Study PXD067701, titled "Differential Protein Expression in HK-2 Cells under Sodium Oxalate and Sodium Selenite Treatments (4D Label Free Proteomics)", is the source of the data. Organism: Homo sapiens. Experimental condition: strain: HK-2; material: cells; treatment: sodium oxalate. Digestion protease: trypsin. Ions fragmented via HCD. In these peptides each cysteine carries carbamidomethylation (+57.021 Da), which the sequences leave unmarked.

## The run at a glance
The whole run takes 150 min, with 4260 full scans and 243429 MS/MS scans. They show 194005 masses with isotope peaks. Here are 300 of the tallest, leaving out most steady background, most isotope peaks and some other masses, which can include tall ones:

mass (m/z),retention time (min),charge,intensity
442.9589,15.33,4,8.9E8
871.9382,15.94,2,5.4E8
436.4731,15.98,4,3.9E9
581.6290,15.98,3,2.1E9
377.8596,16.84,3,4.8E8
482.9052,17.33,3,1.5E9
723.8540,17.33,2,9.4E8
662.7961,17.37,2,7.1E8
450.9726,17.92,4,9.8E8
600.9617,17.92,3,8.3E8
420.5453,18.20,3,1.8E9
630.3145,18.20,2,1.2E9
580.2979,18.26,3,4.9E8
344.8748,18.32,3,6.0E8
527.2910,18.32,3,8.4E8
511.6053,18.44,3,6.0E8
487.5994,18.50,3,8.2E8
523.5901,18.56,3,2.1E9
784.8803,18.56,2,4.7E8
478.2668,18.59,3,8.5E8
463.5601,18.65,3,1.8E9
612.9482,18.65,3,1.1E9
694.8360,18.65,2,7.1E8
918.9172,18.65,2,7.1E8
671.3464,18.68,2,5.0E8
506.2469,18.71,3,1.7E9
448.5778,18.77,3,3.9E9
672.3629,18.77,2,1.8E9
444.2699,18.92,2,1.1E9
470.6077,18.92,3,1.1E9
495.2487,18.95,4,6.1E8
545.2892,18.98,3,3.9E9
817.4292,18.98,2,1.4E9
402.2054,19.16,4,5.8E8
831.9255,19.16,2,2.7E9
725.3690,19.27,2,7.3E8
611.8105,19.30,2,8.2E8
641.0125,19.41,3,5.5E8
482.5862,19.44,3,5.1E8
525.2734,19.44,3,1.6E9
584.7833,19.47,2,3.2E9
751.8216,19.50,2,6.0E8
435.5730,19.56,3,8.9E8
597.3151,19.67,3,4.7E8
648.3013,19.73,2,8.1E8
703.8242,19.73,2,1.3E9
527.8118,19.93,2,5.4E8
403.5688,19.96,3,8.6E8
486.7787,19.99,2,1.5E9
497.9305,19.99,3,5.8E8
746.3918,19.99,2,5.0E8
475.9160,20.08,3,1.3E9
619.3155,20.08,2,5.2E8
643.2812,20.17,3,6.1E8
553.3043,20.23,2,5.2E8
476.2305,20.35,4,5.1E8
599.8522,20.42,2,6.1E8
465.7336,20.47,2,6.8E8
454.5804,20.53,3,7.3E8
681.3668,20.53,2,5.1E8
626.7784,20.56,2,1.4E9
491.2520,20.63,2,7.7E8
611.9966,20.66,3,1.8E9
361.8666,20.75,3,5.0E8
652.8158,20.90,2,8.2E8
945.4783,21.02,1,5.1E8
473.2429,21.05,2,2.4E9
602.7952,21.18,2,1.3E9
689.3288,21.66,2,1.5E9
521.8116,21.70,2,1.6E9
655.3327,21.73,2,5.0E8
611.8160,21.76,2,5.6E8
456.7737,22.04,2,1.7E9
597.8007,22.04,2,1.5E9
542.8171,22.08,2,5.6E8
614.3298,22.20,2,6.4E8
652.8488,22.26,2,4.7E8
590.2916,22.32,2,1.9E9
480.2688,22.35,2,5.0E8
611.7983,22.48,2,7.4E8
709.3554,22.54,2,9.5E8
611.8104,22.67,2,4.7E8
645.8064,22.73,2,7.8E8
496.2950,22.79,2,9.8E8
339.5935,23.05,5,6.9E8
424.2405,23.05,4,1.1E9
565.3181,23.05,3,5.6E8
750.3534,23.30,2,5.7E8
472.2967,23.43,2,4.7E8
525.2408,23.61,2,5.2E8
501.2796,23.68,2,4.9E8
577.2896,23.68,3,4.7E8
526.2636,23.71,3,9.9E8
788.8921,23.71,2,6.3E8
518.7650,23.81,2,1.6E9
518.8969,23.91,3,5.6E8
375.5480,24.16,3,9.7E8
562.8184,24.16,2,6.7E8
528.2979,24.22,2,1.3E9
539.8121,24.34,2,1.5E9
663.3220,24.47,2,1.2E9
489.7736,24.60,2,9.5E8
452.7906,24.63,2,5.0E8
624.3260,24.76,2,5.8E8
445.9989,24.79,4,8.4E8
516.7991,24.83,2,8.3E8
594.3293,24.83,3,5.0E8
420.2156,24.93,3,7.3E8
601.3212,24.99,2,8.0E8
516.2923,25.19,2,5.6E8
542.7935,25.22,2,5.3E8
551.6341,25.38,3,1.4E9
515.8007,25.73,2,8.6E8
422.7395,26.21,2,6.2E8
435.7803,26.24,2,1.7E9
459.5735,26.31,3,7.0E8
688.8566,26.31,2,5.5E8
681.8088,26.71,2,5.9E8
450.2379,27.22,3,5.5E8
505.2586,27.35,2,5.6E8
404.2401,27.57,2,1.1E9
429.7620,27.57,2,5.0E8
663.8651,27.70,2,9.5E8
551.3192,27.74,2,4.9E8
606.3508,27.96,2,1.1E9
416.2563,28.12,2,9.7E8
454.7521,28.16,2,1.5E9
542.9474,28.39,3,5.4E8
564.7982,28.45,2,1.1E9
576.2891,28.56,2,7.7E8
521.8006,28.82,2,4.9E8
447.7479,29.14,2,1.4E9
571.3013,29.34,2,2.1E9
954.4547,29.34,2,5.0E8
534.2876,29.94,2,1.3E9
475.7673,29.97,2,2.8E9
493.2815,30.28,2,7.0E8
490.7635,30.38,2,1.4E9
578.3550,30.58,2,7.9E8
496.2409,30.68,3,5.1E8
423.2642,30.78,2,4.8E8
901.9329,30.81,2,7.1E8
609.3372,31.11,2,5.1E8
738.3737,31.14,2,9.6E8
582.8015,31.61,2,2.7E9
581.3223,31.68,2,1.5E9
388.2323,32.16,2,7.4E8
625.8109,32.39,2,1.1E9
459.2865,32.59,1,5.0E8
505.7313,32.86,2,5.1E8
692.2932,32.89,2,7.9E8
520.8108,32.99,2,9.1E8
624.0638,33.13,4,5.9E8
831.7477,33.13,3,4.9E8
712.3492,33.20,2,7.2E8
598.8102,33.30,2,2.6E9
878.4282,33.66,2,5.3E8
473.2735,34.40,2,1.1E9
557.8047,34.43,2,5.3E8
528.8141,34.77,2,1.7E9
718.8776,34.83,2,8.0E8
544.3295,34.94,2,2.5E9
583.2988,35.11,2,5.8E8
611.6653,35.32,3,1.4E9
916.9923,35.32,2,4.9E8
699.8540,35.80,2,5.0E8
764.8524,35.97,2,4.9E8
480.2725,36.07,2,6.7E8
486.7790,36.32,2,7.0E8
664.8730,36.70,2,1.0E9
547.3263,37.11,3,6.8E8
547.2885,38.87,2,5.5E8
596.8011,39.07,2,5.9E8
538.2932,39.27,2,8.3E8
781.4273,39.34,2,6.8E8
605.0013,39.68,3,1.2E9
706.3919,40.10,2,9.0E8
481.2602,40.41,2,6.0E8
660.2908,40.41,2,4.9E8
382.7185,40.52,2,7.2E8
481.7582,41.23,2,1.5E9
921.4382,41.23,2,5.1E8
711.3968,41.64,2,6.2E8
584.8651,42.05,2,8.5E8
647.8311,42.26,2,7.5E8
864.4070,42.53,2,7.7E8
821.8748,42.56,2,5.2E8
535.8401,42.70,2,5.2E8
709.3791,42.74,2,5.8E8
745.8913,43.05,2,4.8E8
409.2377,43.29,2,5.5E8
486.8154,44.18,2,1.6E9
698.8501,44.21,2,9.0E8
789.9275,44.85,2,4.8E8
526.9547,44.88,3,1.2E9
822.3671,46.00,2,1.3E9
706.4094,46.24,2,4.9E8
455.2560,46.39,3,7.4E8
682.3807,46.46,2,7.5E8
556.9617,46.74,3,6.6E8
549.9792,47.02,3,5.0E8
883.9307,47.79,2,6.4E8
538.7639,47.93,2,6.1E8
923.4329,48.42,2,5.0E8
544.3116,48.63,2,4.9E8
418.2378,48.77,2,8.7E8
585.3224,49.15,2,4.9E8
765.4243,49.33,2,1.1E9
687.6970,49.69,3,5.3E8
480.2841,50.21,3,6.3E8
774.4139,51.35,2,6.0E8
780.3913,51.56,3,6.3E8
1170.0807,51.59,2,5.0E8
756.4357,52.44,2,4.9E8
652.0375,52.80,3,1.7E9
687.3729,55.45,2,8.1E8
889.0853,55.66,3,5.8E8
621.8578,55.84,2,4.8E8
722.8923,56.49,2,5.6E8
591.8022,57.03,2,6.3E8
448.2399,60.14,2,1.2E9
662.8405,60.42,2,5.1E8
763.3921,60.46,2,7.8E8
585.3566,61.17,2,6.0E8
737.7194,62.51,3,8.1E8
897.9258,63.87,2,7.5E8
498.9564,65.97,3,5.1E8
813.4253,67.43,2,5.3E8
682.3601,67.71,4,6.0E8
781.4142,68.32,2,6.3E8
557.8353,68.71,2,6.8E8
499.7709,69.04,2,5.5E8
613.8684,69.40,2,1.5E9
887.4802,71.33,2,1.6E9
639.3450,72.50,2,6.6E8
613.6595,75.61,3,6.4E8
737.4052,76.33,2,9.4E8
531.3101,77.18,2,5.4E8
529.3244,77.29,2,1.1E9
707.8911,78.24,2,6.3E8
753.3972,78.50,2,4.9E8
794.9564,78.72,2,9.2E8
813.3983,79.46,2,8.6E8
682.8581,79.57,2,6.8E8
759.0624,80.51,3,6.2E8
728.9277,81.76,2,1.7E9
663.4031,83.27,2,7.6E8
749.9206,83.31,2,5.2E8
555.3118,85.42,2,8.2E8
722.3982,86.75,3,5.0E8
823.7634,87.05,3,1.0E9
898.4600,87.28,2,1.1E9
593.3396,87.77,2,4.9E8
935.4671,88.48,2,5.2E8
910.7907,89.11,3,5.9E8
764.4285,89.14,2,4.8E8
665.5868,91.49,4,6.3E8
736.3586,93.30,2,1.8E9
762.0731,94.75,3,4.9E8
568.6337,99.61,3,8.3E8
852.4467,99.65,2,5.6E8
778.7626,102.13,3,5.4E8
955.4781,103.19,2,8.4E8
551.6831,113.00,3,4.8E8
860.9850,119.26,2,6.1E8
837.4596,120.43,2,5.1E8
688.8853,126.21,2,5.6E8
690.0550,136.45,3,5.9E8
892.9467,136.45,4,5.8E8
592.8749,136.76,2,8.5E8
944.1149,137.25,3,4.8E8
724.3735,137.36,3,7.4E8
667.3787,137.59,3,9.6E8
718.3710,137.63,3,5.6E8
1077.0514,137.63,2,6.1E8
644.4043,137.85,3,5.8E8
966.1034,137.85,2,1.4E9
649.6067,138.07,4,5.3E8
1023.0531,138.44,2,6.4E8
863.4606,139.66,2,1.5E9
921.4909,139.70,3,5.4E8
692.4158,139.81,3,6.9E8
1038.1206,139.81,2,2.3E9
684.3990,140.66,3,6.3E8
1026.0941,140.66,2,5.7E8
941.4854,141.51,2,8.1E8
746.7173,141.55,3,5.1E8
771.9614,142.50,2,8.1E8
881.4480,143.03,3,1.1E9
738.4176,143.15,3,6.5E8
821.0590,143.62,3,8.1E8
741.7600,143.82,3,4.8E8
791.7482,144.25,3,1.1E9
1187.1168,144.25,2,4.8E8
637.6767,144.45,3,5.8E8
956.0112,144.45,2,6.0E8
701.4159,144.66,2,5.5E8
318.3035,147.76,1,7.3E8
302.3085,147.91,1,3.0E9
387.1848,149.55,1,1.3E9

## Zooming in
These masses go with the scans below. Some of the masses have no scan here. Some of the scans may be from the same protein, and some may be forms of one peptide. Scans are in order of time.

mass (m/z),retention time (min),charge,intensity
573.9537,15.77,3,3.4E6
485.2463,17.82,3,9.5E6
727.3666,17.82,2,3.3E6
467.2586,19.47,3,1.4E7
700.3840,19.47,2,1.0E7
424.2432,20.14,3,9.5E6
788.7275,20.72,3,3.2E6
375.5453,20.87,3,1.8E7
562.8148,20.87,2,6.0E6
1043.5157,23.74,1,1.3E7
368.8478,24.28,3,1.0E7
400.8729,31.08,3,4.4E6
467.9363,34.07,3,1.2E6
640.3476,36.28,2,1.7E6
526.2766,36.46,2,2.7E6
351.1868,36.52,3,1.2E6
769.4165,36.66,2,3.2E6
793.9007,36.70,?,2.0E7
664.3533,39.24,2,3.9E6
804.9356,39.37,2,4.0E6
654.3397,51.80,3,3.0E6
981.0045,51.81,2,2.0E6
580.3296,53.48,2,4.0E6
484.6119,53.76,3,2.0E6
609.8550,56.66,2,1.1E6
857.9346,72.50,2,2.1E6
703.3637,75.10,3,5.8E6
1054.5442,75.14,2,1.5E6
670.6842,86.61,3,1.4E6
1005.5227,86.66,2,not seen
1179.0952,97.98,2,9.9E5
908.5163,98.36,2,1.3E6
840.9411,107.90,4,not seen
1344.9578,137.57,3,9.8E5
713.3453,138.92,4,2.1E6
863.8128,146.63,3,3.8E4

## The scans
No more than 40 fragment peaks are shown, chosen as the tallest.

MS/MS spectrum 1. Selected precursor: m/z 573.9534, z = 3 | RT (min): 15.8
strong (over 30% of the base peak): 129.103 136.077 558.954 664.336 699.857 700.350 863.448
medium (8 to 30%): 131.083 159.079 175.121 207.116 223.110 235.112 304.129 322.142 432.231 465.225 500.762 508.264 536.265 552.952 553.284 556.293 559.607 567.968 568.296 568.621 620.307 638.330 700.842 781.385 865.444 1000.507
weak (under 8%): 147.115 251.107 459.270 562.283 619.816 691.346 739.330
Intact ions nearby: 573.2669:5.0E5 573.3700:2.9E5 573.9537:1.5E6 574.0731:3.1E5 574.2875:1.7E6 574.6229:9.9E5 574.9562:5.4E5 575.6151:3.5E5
Assignment: ASYAAQQHPQAAASYR
Est. probability: 90%
Source protein: RNA-binding protein 14 (RBM14, Q96PK6)
Peak identities:
a2	131.083
immonium Y	136.077
b2	159.079
y1	175.121
internal YA-CO	207.116
internal SY-CO	223.110
internal YA	235.112
internal SY	251.107
b3-H2O	304.129
b3	322.142
y8++	432.231
internal AQQH	465.225
y9++	500.762
y11-H2O++	619.816
y11-NH3++	620.307
y6	638.330
y12++	664.336
y13-NH3++	691.346
y13++	699.857
y14++	781.385
y8	863.448
y9	1000.507

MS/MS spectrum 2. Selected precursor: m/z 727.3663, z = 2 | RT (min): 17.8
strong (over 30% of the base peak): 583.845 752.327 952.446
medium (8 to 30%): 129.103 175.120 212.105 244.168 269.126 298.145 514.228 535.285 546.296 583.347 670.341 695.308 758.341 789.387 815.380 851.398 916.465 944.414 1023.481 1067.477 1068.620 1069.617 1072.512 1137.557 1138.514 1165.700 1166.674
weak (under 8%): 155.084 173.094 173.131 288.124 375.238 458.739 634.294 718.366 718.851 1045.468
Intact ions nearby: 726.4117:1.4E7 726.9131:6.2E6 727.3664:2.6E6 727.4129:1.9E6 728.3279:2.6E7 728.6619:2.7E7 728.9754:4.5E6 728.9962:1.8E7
Assignment: NPGLGAESHTDSLR
Est. probability: 85%
Source protein: LIM domain and actin-binding protein 1 (LIMA1, Q9UHB6)
Peak identities:
y1	175.120
b2	212.105
b3	269.126
y3	375.238
y13++	670.341
precursor-NH3++	718.851
y10	1072.512

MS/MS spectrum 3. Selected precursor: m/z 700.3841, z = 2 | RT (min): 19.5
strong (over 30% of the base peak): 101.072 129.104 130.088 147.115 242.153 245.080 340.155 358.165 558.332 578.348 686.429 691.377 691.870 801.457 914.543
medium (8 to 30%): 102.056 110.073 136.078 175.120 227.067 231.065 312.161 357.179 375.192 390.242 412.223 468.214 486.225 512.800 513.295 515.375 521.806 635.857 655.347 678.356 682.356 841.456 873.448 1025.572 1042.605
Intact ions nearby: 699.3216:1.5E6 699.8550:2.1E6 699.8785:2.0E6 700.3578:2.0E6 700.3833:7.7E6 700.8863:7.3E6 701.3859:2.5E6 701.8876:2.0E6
Assignment: EDLQLDKPASGVK
Est. probability: 99%
Source protein: General transcription factor II-I (GTF2I, P78347)
Peak identities:
immonium Q	101.072
a1	102.056
y1-H2O	129.104
y1-NH3	130.088
y1	147.115
b2-H2O	227.067
internal LQ	242.153
b2	245.080
b3-H2O	340.155
internal DLQ	357.179
b3	358.165
y4	390.242
internal DKPA	412.223
b4-H2O	468.214
b4	486.225
y10-H2O++	512.800
y10-NH3++	513.295
y10++	521.806
y6	558.332
y11++	578.348
y12++	635.857
y7	686.429
precursor-H2O++	691.377
precursor-NH3++	691.870
y8	801.457
y9	914.543
y10-NH3	1025.572
y10	1042.605

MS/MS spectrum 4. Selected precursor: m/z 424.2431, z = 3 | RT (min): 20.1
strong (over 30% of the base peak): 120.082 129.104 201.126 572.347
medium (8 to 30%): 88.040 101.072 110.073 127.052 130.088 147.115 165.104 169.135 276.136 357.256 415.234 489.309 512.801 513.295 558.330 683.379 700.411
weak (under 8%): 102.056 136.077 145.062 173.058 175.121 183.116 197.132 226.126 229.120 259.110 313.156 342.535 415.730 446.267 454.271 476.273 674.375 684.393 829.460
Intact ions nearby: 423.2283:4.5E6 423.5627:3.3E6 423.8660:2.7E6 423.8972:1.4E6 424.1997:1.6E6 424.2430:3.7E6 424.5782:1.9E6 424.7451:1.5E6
Relative to scan 3, the neutral mass is about 129.05 Da lighter. Recurring here: scan 3's y1 and y6. Shifted by that mass: that scan's b3 to 229.120 (b2 here).
Assignment: DLQLDKPASGVK
Est. probability: 55%
Source protein: General transcription factor II-I (GTF2I, P78347), if the peptide is right
Peak identities:
a1	88.040
immonium Q	101.072
y1-H2O	129.104
y1-NH3	130.088
y1	147.115
a2	201.126
b2	229.120
y10-H2O++	512.801
y10-NH3++	513.295
y6	558.330

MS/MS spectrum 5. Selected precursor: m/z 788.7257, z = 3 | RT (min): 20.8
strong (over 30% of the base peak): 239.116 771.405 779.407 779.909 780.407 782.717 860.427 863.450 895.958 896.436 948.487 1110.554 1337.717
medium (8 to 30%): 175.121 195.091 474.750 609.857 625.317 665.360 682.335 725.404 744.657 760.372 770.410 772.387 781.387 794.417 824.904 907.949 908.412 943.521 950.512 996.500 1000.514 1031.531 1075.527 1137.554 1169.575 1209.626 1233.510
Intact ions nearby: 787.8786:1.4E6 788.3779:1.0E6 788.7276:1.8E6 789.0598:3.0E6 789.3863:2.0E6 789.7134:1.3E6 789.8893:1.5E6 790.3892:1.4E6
Against scan 1, the neutral mass is about 644.32 Da heavier. Recurring here: that scan's y1, y8, y9 and y14++.
Assignment: QSSASLAASYAAQQHPQAAASYR
Est. probability: 90%
Source protein: RNA-binding protein 14 (RBM14, Q96PK6)
Peak identities:
y1	175.121
y14-H2O++	772.387
y14++	781.387
precursor-H2O+++	782.717
y15++	824.904
y16++	860.427
y8	863.450
y17++	895.958
y9	1000.514
y20++	1031.531
y10-H2O	1110.554

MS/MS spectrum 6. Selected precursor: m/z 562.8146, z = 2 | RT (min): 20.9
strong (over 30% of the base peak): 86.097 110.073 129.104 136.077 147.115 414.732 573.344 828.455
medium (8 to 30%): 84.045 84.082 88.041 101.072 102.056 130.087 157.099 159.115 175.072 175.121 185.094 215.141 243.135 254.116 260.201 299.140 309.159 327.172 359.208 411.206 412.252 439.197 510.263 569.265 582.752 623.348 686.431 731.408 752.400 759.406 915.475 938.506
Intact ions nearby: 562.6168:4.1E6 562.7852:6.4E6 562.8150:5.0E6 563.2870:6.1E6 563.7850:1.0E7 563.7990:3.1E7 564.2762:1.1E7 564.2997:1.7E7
Assignment: SVDHLTIPSR
Est. probability: 99%
Source protein: Isoleucine--tRNA ligase, cytoplasmic (IARS1, P41252)
Peak identities:
immonium L/I	86.097
immonium D	88.041
immonium H	110.073
a2	159.115
y1	175.121
b6++	327.172
y3	359.208
a4	411.206
y7++	412.252
b4	439.197
y5	573.344
y6	686.431
y8	938.506

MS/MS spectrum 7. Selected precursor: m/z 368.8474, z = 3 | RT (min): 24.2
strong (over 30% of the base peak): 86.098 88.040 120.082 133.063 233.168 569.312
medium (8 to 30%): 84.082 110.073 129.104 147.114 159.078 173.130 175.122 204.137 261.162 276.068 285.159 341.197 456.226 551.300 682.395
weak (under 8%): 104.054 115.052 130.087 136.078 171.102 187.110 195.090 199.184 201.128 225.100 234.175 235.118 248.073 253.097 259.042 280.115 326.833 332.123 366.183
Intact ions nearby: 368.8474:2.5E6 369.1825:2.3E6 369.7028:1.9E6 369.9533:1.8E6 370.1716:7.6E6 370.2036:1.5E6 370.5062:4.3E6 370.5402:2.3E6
Assignment: DCFILDHGK
Est. probability: 99%
Source protein: Gelsolin (GSN, P06396)
Peak identities:
immonium K-NH3	84.082
immonium L/I	86.098
a1	88.040
immonium H	110.073
immonium F	120.082
y1-H2O	129.104
y1-NH3	130.087
y1	147.114
y3++	171.102
y2-NH3	187.110
internal HG	195.090
y2	204.137
internal DH-CO	225.100
internal FI-CO	233.168
a2	248.073
internal DH	253.097
internal FI	261.162
b2	276.068
y5++	285.159
y3	341.197
internal LDH	366.183
y4	456.226
y5-H2O	551.300
y5	569.312
y6	682.395

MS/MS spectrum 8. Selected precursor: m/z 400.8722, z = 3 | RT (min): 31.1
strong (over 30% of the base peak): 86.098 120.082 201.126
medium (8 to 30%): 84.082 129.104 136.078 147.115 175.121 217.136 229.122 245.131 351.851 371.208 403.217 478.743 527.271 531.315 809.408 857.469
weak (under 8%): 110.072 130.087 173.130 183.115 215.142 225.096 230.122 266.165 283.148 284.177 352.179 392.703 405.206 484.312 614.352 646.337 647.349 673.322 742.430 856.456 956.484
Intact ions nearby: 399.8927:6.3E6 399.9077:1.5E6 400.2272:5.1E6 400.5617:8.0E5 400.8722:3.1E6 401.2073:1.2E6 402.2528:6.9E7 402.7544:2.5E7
Assignment: FPFYDKPMR
Est. probability: 99%
Source protein: U1 small nuclear ribonucleoprotein A (SNRPA, P09012)
Peak identities:
immonium K-NH3	84.082
immonium F	120.082
immonium Y	136.078
y1	175.121
a2	217.136
b2	245.131
y8+++	351.851
y3	403.217
y6++	405.206
y7++	478.743
y8++	527.271
y4	531.315
y5	646.337
y6	809.408
y7	956.484

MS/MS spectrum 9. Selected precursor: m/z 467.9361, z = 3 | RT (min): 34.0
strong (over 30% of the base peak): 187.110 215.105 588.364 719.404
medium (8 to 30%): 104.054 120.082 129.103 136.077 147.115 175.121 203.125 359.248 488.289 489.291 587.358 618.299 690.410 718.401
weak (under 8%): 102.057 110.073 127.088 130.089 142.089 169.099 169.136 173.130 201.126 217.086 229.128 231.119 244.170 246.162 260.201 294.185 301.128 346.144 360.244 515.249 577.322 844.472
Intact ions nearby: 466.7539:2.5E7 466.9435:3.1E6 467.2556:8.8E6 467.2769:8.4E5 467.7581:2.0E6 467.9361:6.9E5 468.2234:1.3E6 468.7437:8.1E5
Assignment: KNYPDPVSIIQK
Est. probability: 90%
Source protein: Isoleucine--tRNA ligase, cytoplasmic (IARS1, P41252)
Peak identities:
y1-H2O	129.103
immonium Y	136.077
y1	147.115
y5	588.364
b5	618.299

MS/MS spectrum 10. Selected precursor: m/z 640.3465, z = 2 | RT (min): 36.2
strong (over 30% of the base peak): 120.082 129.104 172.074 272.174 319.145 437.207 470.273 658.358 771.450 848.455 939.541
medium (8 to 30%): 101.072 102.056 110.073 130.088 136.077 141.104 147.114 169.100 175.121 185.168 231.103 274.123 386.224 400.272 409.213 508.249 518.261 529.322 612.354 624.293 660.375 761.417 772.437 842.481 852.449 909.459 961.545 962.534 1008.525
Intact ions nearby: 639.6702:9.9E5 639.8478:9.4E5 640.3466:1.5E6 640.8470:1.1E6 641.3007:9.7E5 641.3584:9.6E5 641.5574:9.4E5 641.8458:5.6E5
Assignment: GNFISTSTSLPR
Est. probability: 99%
Source protein: U3 small nucleolar RNA-associated protein 18 homolog (UTP18, Q9Y5J1)
Peak identities:
immonium F	120.082
b2	172.074
y1	175.121
y2	272.174
b3	319.145
y6	660.375
y7	761.417
y8	848.455
y9	961.545
b10	1008.525

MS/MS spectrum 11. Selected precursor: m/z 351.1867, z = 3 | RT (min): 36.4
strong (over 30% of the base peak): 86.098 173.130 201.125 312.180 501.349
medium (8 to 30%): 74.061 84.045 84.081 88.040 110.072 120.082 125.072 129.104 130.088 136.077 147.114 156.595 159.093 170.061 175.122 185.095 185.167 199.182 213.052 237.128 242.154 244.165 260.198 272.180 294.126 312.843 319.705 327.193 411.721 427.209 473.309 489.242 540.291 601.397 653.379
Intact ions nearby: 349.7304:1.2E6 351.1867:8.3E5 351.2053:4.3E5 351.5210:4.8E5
Assignment: DPWLLDHR
Est. probability: 99%
Source protein: E3 ubiquitin-protein ligase RNF149 (RNF149, Q8NC42) (or a close relative)
Peak identities:
immonium L/I	86.098
a1	88.040
immonium H	110.072
y2++	156.595
immonium W	159.093
y1	175.122
a2	185.095
y2	312.180
y7+++	312.843
y5++	327.193
y6-NH3++	411.721
y3	427.209
y4	540.291
y5	653.379

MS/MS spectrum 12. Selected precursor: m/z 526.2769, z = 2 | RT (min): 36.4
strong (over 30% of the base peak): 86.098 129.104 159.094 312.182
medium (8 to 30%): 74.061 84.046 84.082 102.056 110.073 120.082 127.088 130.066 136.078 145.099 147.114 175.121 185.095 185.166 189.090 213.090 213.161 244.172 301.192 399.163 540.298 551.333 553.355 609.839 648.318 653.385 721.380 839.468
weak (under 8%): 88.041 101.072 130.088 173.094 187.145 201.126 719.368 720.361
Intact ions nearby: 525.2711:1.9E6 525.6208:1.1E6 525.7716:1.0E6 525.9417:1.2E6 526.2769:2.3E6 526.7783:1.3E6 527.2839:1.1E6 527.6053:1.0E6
The same neutral mass as scan 11, at another charge and at about the same time. The peaks in common include scan 11's y1, y2, y4 and y5.
Assignment: DPWLLDHR
Est. probability: 99%
Source protein: E3 ubiquitin-protein ligase RNF149 (RNF149, Q8NC42) (or a close relative)
Peak identities:
immonium L/I	86.098
a1	88.041
immonium H	110.073
immonium W	159.094
y1	175.121
a2	185.095
b2	213.090
y2	312.182
y4	540.298
y5	653.385
y6	839.468

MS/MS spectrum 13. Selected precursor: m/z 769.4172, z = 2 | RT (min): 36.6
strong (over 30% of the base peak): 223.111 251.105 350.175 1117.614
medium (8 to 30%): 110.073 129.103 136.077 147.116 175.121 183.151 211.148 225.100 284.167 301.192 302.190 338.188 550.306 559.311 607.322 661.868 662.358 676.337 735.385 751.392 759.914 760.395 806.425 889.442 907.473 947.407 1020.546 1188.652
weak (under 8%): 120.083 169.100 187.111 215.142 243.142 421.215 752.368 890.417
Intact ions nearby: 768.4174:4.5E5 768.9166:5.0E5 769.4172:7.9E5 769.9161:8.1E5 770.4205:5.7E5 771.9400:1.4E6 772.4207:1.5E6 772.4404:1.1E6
Assignment: SYVAPLTAQPATYR
Est. probability: 99%
Source protein: RNA-binding protein 14 (RBM14, Q96PK6)
Peak identities:
immonium Y	136.077
internal AP	169.100
y1	175.121
internal PL-CO	183.151
internal PL	211.148
internal LT	215.142
a2	223.111
b2	251.105
y2	338.188
b3	350.175
b4	421.215
y10-H2O++	550.306
y10++	559.311
y5	607.322
y6	735.385
y7	806.425
y8	907.473
y10	1117.614
y11	1188.652

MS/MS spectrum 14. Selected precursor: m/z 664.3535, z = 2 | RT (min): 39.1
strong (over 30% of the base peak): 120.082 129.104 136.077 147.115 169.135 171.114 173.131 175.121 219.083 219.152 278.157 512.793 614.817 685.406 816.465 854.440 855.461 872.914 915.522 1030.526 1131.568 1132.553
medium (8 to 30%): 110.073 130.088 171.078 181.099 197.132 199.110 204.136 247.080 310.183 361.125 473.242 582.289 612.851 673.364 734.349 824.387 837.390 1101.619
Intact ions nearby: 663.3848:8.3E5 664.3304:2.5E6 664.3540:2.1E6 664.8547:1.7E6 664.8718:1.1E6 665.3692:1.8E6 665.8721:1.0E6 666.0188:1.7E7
Assignment: VPTDEITVYYK
Est. probability: 99%
Source protein: Isoleucine--tRNA ligase, cytoplasmic (IARS1, P41252)
Peak identities:
y1-H2O	129.104
y1-NH3	130.088
immonium Y	136.077
y1	147.115
a2	169.135
b2	197.132
y2	310.183
y3	473.242
y10++	614.817
y5	673.364
b8	855.461
y8	1030.526
y9	1131.568

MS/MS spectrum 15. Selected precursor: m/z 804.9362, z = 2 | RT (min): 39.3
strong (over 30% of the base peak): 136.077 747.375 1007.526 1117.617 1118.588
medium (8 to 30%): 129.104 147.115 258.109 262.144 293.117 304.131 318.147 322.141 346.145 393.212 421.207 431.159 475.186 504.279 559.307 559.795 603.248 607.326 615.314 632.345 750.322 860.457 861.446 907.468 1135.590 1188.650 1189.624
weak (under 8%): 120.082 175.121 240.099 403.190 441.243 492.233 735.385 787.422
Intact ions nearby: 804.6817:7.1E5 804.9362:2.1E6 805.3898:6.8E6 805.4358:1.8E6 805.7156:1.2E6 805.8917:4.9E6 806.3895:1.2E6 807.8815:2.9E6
Relative to scan 13, this peptide measures about 71.04 Da heavier. Shared peaks include that scan's y1, y5, y6, y8, y10, y10++ and y11. Moved by the same mass: scan 13's b2 to 322.141 (b3 here), b3 to 421.207 (b4 here).
Assignment: ASYVAPLTAQPATYR
Est. probability: 99%
Source protein: RNA-binding protein 14 (RBM14, Q96PK6)
Peak identities:
immonium Y	136.077
y1	175.121
b3-H2O	304.131
b3	322.141
b4	421.207
y10++	559.307
y5	607.326
y6	735.385
y8	907.468
y10	1117.617
y11	1188.650

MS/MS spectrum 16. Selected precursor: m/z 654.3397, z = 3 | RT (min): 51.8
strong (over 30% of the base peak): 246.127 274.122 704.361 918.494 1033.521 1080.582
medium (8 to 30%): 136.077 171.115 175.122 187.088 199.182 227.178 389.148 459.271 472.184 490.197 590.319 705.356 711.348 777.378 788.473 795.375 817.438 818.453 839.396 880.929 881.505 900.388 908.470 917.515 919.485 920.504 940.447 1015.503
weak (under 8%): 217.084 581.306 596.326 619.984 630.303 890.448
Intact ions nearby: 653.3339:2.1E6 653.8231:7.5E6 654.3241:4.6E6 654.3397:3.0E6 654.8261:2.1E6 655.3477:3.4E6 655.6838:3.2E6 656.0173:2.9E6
Assignment: EPIHGNFLLTGAYDNTAK
Est. probability: 90%
Source protein: U4/U6 small nuclear ribonucleoprotein Prp4 (PRPF4, O43172)
Peak identities:
immonium Y	136.077
b11-H2O++	581.306
b11++	590.319
b6-H2O	630.303
y13-H2O++	705.356
y6	711.348
b7-H2O	777.378
b7	795.375
y8	839.396
b8-H2O	890.448
b8	908.470
y9	940.447

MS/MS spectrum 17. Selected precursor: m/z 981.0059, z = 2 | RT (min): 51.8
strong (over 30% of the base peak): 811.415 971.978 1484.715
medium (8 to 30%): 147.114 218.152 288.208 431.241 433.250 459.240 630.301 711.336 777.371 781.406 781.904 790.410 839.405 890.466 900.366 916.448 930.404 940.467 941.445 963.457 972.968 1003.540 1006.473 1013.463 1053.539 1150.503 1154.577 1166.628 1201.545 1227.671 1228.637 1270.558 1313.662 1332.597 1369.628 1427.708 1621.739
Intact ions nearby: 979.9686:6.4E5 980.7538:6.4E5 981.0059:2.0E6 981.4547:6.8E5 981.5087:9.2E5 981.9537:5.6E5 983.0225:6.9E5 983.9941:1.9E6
Assignment: EPIHGNFLLTGAYDNTAK
Est. probability: 99%
Source protein: U4/U6 small nuclear ribonucleoprotein Prp4 (PRPF4, O43172)
Peak identities:
y1	147.114
y2	218.152
y4	433.250
b4-H2O	459.240
b6-H2O	630.301
y6	711.336
b7-H2O	777.371
y15++	811.415
y8	839.405
b8-H2O	890.466
precursor-H2O++	971.978
b9-H2O	1003.540
y10	1053.539
y11	1166.628
y12	1313.662
y13	1427.708
y14	1484.715

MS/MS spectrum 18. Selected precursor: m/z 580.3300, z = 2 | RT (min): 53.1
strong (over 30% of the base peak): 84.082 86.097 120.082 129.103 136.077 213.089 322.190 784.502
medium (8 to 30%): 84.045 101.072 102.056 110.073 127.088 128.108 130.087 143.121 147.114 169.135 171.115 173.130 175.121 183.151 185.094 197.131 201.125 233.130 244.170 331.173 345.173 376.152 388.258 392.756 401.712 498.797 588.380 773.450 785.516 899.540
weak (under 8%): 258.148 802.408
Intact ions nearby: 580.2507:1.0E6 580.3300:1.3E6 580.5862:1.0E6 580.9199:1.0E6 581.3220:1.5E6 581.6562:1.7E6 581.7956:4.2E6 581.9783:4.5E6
Assignment: YPDPVSIIQK
Est. probability: 99%
Source protein: Isoleucine--tRNA ligase, cytoplasmic (IARS1, P41252)
Peak identities:
immonium Q-NH3	84.045
immonium K-NH3	84.082
immonium L/I	86.097
immonium Q	101.072
y1-H2O	129.103
y1-NH3	130.087
immonium Y	136.077
y1	147.114
internal PV-CO	169.135
internal SI-CO	173.130
internal PD-CO	185.094
internal PV	197.131
internal SI	201.125
internal PD	213.089
a2	233.130
y2-NH3	258.148
b3	376.152
y3	388.258
y7++	392.756
y9++	498.797
y5	588.380
y7	784.502
y8	899.540

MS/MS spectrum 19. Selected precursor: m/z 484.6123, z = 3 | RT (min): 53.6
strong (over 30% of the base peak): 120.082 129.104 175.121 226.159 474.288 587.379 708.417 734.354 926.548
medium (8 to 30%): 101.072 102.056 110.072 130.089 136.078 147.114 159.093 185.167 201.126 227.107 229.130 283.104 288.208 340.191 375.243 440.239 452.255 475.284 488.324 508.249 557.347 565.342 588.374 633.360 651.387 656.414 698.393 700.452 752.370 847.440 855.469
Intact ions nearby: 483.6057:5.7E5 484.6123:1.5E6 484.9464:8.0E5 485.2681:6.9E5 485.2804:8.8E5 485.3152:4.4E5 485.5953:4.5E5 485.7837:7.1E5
Assignment: EGNPKPEIIWLR
Est. probability: 99%
Source protein: Peroxidasin homolog (PXDN, Q92626)
Peak identities:
a1	102.056
immonium W	159.093
y1	175.121
y3-NH3++	229.130
b3-H2O	283.104
y2	288.208
internal PEI	340.191
internal PKPE	452.255
y3	474.288
b5-H2O	508.249
internal PKPEI	565.342
y4	587.379
y10++	633.360
y5	700.452
b7-H2O	734.354
b7	752.370
b8-H2O	847.440
y7	926.548

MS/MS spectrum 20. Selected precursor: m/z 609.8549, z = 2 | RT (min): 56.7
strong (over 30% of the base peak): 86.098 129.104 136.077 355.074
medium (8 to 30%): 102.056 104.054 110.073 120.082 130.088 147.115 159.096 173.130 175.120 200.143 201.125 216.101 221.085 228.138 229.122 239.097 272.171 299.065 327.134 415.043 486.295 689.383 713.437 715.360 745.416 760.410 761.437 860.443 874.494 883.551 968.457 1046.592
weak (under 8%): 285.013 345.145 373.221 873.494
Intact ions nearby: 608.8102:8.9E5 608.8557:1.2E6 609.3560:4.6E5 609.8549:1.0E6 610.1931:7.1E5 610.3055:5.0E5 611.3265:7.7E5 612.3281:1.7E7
Assignment: ATYGINIITPR
Est. probability: 99%
Source protein: Large subunit GTPase 1 homolog (LSG1, Q9H089)
Peak identities:
immonium L/I	86.098
immonium Y	136.077
y1	175.120
y2	272.171
y3	373.221
y4	486.295
y6	713.437
y8	883.551
y9	1046.592

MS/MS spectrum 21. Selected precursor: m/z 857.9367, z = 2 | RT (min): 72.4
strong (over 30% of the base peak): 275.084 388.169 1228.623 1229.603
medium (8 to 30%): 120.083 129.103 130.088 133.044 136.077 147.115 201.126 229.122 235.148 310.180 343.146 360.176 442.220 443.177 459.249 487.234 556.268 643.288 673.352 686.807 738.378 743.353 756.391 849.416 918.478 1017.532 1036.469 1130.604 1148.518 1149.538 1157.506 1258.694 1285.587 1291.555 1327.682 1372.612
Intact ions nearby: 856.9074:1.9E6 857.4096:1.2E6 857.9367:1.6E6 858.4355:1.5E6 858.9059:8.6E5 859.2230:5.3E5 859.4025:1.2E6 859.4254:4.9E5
Compared with scan 14, the neutral mass is about 387.17 Da heavier. Recurring here: that scan's y1, y2 and y5.
Assignment: CNLVPTDEITVYYK
Est. probability: 90%
Source protein: Isoleucine--tRNA ligase, cytoplasmic (IARS1, P41252)
Peak identities:
y1-H2O	129.103
y1-NH3	130.088
a1	133.044
immonium Y	136.077
y1	147.115
internal TV	201.126
b2	275.084
y2	310.180
a3	360.176
b3	388.169
b4	487.234
internal PTDEI	556.268
y5	673.352
precursor-NH3++	849.416
y10	1228.623
y11	1327.682

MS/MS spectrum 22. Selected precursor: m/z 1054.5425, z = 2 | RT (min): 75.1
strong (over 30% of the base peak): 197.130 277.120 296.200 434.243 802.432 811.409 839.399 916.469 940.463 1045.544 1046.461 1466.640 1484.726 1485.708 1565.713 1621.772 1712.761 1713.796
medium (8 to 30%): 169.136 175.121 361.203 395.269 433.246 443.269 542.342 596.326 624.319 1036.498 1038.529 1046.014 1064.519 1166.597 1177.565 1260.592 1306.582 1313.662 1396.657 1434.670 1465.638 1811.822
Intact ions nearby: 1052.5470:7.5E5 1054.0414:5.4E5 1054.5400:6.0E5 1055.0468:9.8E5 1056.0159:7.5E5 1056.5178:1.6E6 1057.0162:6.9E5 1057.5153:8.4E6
Against scan 17, the neutral mass is about 147.07 Da heavier. Shared peaks include scan 17's y4, y8, y12, y14 and y15++.
Assignment: FEPIHGNFLLTGAYDNTAK
Est. probability: 90%
Source protein: U4/U6 small nuclear ribonucleoprotein Prp4 (PRPF4, O43172)
Peak identities:
b2	277.120
y4	433.246
b5	624.319
y15++	811.409
y8	839.399
y17++	916.469
y10-NH3	1036.498
precursor-NH3++	1046.014
y11	1166.597
y12	1313.662
y14	1484.726
y15	1621.772

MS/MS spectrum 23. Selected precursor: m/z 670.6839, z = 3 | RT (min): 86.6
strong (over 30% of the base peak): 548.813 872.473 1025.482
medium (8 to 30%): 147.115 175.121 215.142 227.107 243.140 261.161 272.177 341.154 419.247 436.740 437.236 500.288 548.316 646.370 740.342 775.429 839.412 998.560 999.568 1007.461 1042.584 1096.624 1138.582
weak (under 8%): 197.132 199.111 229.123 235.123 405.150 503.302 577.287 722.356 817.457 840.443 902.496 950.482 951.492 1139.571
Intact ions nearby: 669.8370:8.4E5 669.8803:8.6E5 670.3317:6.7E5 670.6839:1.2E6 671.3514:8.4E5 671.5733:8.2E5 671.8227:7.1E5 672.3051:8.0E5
Assignment: HPNDLYVEGLPENIPFR
Est. probability: 99%
Source protein: General transcription factor II-I (GTF2I, P78347)
Peak identities:
y1	175.121
internal PE-CO	199.111
internal PE	227.107
internal DL	229.123
b2	235.123
y3	419.247
y7++	436.740
b5	577.287
y5	646.370
b6	740.342
y6	775.429
b7	839.412
y7	872.473
b9-H2O	1007.461
b9	1025.482
y9	1042.584
b10	1138.582

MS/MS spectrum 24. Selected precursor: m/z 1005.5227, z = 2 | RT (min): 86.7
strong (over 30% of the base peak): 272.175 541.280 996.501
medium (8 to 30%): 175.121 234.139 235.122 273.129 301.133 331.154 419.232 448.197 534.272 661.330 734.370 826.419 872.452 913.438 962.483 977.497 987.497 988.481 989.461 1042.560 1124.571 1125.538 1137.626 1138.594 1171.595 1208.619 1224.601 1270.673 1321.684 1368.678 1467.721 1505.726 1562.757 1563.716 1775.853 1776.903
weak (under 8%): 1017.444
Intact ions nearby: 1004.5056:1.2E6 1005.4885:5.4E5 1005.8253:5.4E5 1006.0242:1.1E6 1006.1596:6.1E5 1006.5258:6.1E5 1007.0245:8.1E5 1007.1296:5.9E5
Assignment: HPNDLYVEGLPENIPFR
Est. probability: 90%
Source protein: General transcription factor II-I (GTF2I, P78347)
Peak identities:
y1	175.121
b2	235.122
b3-H2O	331.154
y3	419.232
y7	872.452
precursor-H2O++	996.501
y9	1042.560
y10	1171.595
y11	1270.673
y15	1775.853

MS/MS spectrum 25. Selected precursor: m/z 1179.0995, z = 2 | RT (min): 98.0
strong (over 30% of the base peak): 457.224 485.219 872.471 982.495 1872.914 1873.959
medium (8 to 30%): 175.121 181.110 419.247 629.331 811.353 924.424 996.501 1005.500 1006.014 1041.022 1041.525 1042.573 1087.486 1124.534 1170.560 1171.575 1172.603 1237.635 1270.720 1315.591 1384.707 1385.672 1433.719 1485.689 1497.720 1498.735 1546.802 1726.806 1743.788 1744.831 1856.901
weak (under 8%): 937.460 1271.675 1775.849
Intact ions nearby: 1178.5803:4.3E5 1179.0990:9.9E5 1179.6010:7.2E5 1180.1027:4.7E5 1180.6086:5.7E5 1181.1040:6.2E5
Relative to scan 24, this peptide measures about 347.15 Da heavier. Recurring here: scan 24's y1, y7 and y9.
Assignment: FEAHPNDLYVEGLPENIPFR
Est. probability: 99%
Source protein: General transcription factor II-I (GTF2I, P78347)
Peak identities:
y1	175.121
y3	419.247
a4	457.224
b4	485.219
y5-NH3	629.331
b7	811.353
y7	872.471
b8	924.424
y17-H2O++	996.501
y17++	1005.500
y18++	1041.022
y18++ iso1	1041.525
y9	1042.573
b9	1087.486
precursor-NH3++	1170.560
b11	1315.591
y12	1433.719
b13	1485.689
y13	1546.802
y16	1872.914

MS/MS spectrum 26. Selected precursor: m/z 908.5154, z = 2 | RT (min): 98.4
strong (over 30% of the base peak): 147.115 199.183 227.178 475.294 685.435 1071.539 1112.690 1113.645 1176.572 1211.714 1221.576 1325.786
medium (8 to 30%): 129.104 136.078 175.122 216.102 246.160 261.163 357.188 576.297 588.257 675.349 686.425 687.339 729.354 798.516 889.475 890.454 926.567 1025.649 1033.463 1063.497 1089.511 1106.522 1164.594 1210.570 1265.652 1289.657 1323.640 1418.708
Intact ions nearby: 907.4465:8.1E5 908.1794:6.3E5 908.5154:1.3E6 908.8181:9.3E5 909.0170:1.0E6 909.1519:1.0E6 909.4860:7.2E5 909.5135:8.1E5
Assignment: GGTFQNVSVQLPITLNK
Est. probability: 99%
Source protein: AP-2 complex subunit alpha-2 (AP2A2, O94973)
Peak identities:
y1-H2O	129.104
y1	147.115
b3	216.102
y2	261.163
y4	475.294
b6-NH3	588.257
y6	685.435
y7	798.516
b9	890.454
y8	926.567
y9	1025.649
y10	1112.690
y12	1325.786

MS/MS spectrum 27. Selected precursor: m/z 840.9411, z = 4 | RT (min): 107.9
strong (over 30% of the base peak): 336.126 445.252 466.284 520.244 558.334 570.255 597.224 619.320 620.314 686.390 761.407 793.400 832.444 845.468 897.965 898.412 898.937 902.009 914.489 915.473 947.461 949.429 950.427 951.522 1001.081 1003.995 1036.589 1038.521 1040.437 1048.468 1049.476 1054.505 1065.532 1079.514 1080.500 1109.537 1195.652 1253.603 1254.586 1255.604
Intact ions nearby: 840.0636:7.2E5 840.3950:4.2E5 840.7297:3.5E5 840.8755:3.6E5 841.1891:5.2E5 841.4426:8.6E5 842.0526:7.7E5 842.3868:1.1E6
Assignment: PTFVIQPQNTEVLVGESVTLECSATGHPPPR
Est. probability: 90%
Source protein: Peroxidasin homolog (PXDN, Q92626)
Peak identities:
b4	445.252
y4	466.284
b5	558.334
internal PQNTE	570.255
b6	686.390
y7	761.407
y8	832.444
y18++	947.461
y19++	1003.995
y10	1079.514
y21-NH3++	1109.537

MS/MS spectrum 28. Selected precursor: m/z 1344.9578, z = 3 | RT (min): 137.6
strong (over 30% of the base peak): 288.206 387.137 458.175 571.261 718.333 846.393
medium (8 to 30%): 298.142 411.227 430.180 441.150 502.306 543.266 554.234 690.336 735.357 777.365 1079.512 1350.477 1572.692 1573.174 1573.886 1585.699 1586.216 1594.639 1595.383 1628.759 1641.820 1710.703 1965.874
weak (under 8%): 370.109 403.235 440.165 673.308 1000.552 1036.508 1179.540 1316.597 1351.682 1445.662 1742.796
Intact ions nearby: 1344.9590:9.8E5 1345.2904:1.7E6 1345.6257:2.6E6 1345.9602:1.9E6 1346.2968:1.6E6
Assignment: unidentified

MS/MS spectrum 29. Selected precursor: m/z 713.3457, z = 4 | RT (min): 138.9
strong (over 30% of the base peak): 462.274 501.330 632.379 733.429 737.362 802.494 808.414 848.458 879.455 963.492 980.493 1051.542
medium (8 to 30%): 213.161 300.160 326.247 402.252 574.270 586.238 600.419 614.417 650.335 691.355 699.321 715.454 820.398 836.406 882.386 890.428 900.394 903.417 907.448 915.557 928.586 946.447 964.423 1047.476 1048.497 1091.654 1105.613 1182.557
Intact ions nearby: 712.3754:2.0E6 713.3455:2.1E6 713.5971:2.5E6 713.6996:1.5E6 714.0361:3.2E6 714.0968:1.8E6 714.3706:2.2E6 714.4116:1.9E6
Assignment: EK(carb)LCYVALDFEQEMATAASSSSLEK
Est. probability: 35%
Source protein: Actin, cytoplasmic 2 (ACTG1, P63261) (or a close relative), if the peptide is right
Peak identities:
internal ALD	300.160
b4	574.270
y6	650.335
y7	737.362
y8	808.414
b6	836.406
y9	879.455
b7-NH3	890.428
b14++	900.394
b7	907.448
y10	980.493
b18-H2O++	1048.497
y11	1051.542
y12	1182.557

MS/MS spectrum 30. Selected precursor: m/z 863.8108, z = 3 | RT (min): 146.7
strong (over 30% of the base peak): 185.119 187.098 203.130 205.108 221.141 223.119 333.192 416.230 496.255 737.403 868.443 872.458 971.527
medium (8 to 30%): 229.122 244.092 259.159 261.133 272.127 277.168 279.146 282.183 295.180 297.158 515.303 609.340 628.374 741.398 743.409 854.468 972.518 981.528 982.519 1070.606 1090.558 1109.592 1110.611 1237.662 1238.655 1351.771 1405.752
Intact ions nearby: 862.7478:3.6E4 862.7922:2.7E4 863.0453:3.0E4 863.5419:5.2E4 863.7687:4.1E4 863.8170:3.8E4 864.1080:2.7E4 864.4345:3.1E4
Assignment: LYGSTLN(deam)IDLFPALVVEDLVPGSR
Est. probability: 30%
Source protein: Peroxidasin homolog (PXDN, Q92626), if the peptide is right
Peak identities:
internal PAL	282.183
y4	416.230
y5	515.303
y6	628.374
y14-NH3++	741.398
y7	743.409
y8	872.458
y9	971.527
y10	1070.606
y23++	1238.655
y13	1351.771

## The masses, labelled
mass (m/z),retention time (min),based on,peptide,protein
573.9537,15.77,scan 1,ASYAAQQHPQAAASYR,RBM14
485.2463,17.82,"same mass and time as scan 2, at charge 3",NPGLGAESHTDSLR,LIMA1
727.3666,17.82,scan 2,NPGLGAESHTDSLR,LIMA1
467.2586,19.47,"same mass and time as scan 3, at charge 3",EDLQLDKPASGVK,GTF2I
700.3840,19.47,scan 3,EDLQLDKPASGVK,GTF2I
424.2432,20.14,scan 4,DLQLDKPASGVK (uncertain),"GTF2I, if the peptide is right"
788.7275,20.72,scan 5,QSSASLAASYAAQQHPQAAASYR,RBM14
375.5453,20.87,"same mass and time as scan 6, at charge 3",SVDHLTIPSR,IARS1
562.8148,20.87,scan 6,SVDHLTIPSR,IARS1
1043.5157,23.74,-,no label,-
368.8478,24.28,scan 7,DCFILDHGK,GSN
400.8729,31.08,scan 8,FPFYDKPMR,SNRPA
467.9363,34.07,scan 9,KNYPDPVSIIQK,IARS1
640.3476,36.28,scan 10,GNFISTSTSLPR,UTP18
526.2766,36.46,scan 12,DPWLLDHR,RNF149 (or a close relative)
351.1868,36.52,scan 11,DPWLLDHR,RNF149 (or a close relative)
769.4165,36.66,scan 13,SYVAPLTAQPATYR,RBM14
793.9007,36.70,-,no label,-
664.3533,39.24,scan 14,VPTDEITVYYK,IARS1
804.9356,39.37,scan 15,ASYVAPLTAQPATYR,RBM14
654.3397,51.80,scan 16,EPIHGNFLLTGAYDNTAK,PRPF4
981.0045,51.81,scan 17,EPIHGNFLLTGAYDNTAK,PRPF4
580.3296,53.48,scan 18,YPDPVSIIQK,IARS1
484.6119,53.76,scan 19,EGNPKPEIIWLR,PXDN
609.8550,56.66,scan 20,ATYGINIITPR,LSG1
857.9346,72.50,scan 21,CNLVPTDEITVYYK,IARS1
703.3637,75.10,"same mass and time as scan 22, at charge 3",FEPIHGNFLLTGAYDNTAK,PRPF4
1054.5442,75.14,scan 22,FEPIHGNFLLTGAYDNTAK,PRPF4
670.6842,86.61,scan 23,HPNDLYVEGLPENIPFR,GTF2I
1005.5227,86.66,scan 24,HPNDLYVEGLPENIPFR,GTF2I
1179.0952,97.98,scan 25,FEAHPNDLYVEGLPENIPFR,GTF2I
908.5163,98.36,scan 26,GGTFQNVSVQLPITLNK,AP2A2
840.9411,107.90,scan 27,PTFVIQPQNTEVLVGESVTLECSATGHPPPR,PXDN
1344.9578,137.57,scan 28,no label,-
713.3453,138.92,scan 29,EK(carb)LCYVALDFEQEMATAASSSSLEK (only a guess),"ACTG1 (or a close relative), if the peptide is right"
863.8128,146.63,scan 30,LYGSTLN(deam)IDLFPALVVEDLVPGSR (only a guess),"PXDN, if the peptide is right"

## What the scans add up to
- Scans 1, 5, 13 and 15: 4 peptides of RNA-binding protein 14 (RBM14, Q96PK6). These scans cover residues 224-238 and 519-541 of its 669 residues.
- Scans 3, 23, 24 and 25: 3 peptides of General transcription factor II-I (GTF2I, P78347). These scans cover residues 444-456 and 495-514 of its 998 residues. Scan 4 may belong here too.
- Scans 6, 9, 14, 18 and 21: 5 peptides of Isoleucine--tRNA ligase, cytoplasmic (IARS1, P41252). These scans cover residues 502-511, 606-617 and 1001-1014 of its 1262 residues.
- Scans 16, 17 and 22: 2 peptides of U4/U6 small nuclear ribonucleoprotein Prp4 (PRPF4, O43172). These scans cover residues 457-475 of its 522 residues.
- Scans 19 and 27: 2 peptides of Peroxidasin homolog (PXDN, Q92626). These scans cover residues 270-281 and 342-372 of its 1479 residues. Scan 30 may belong here too.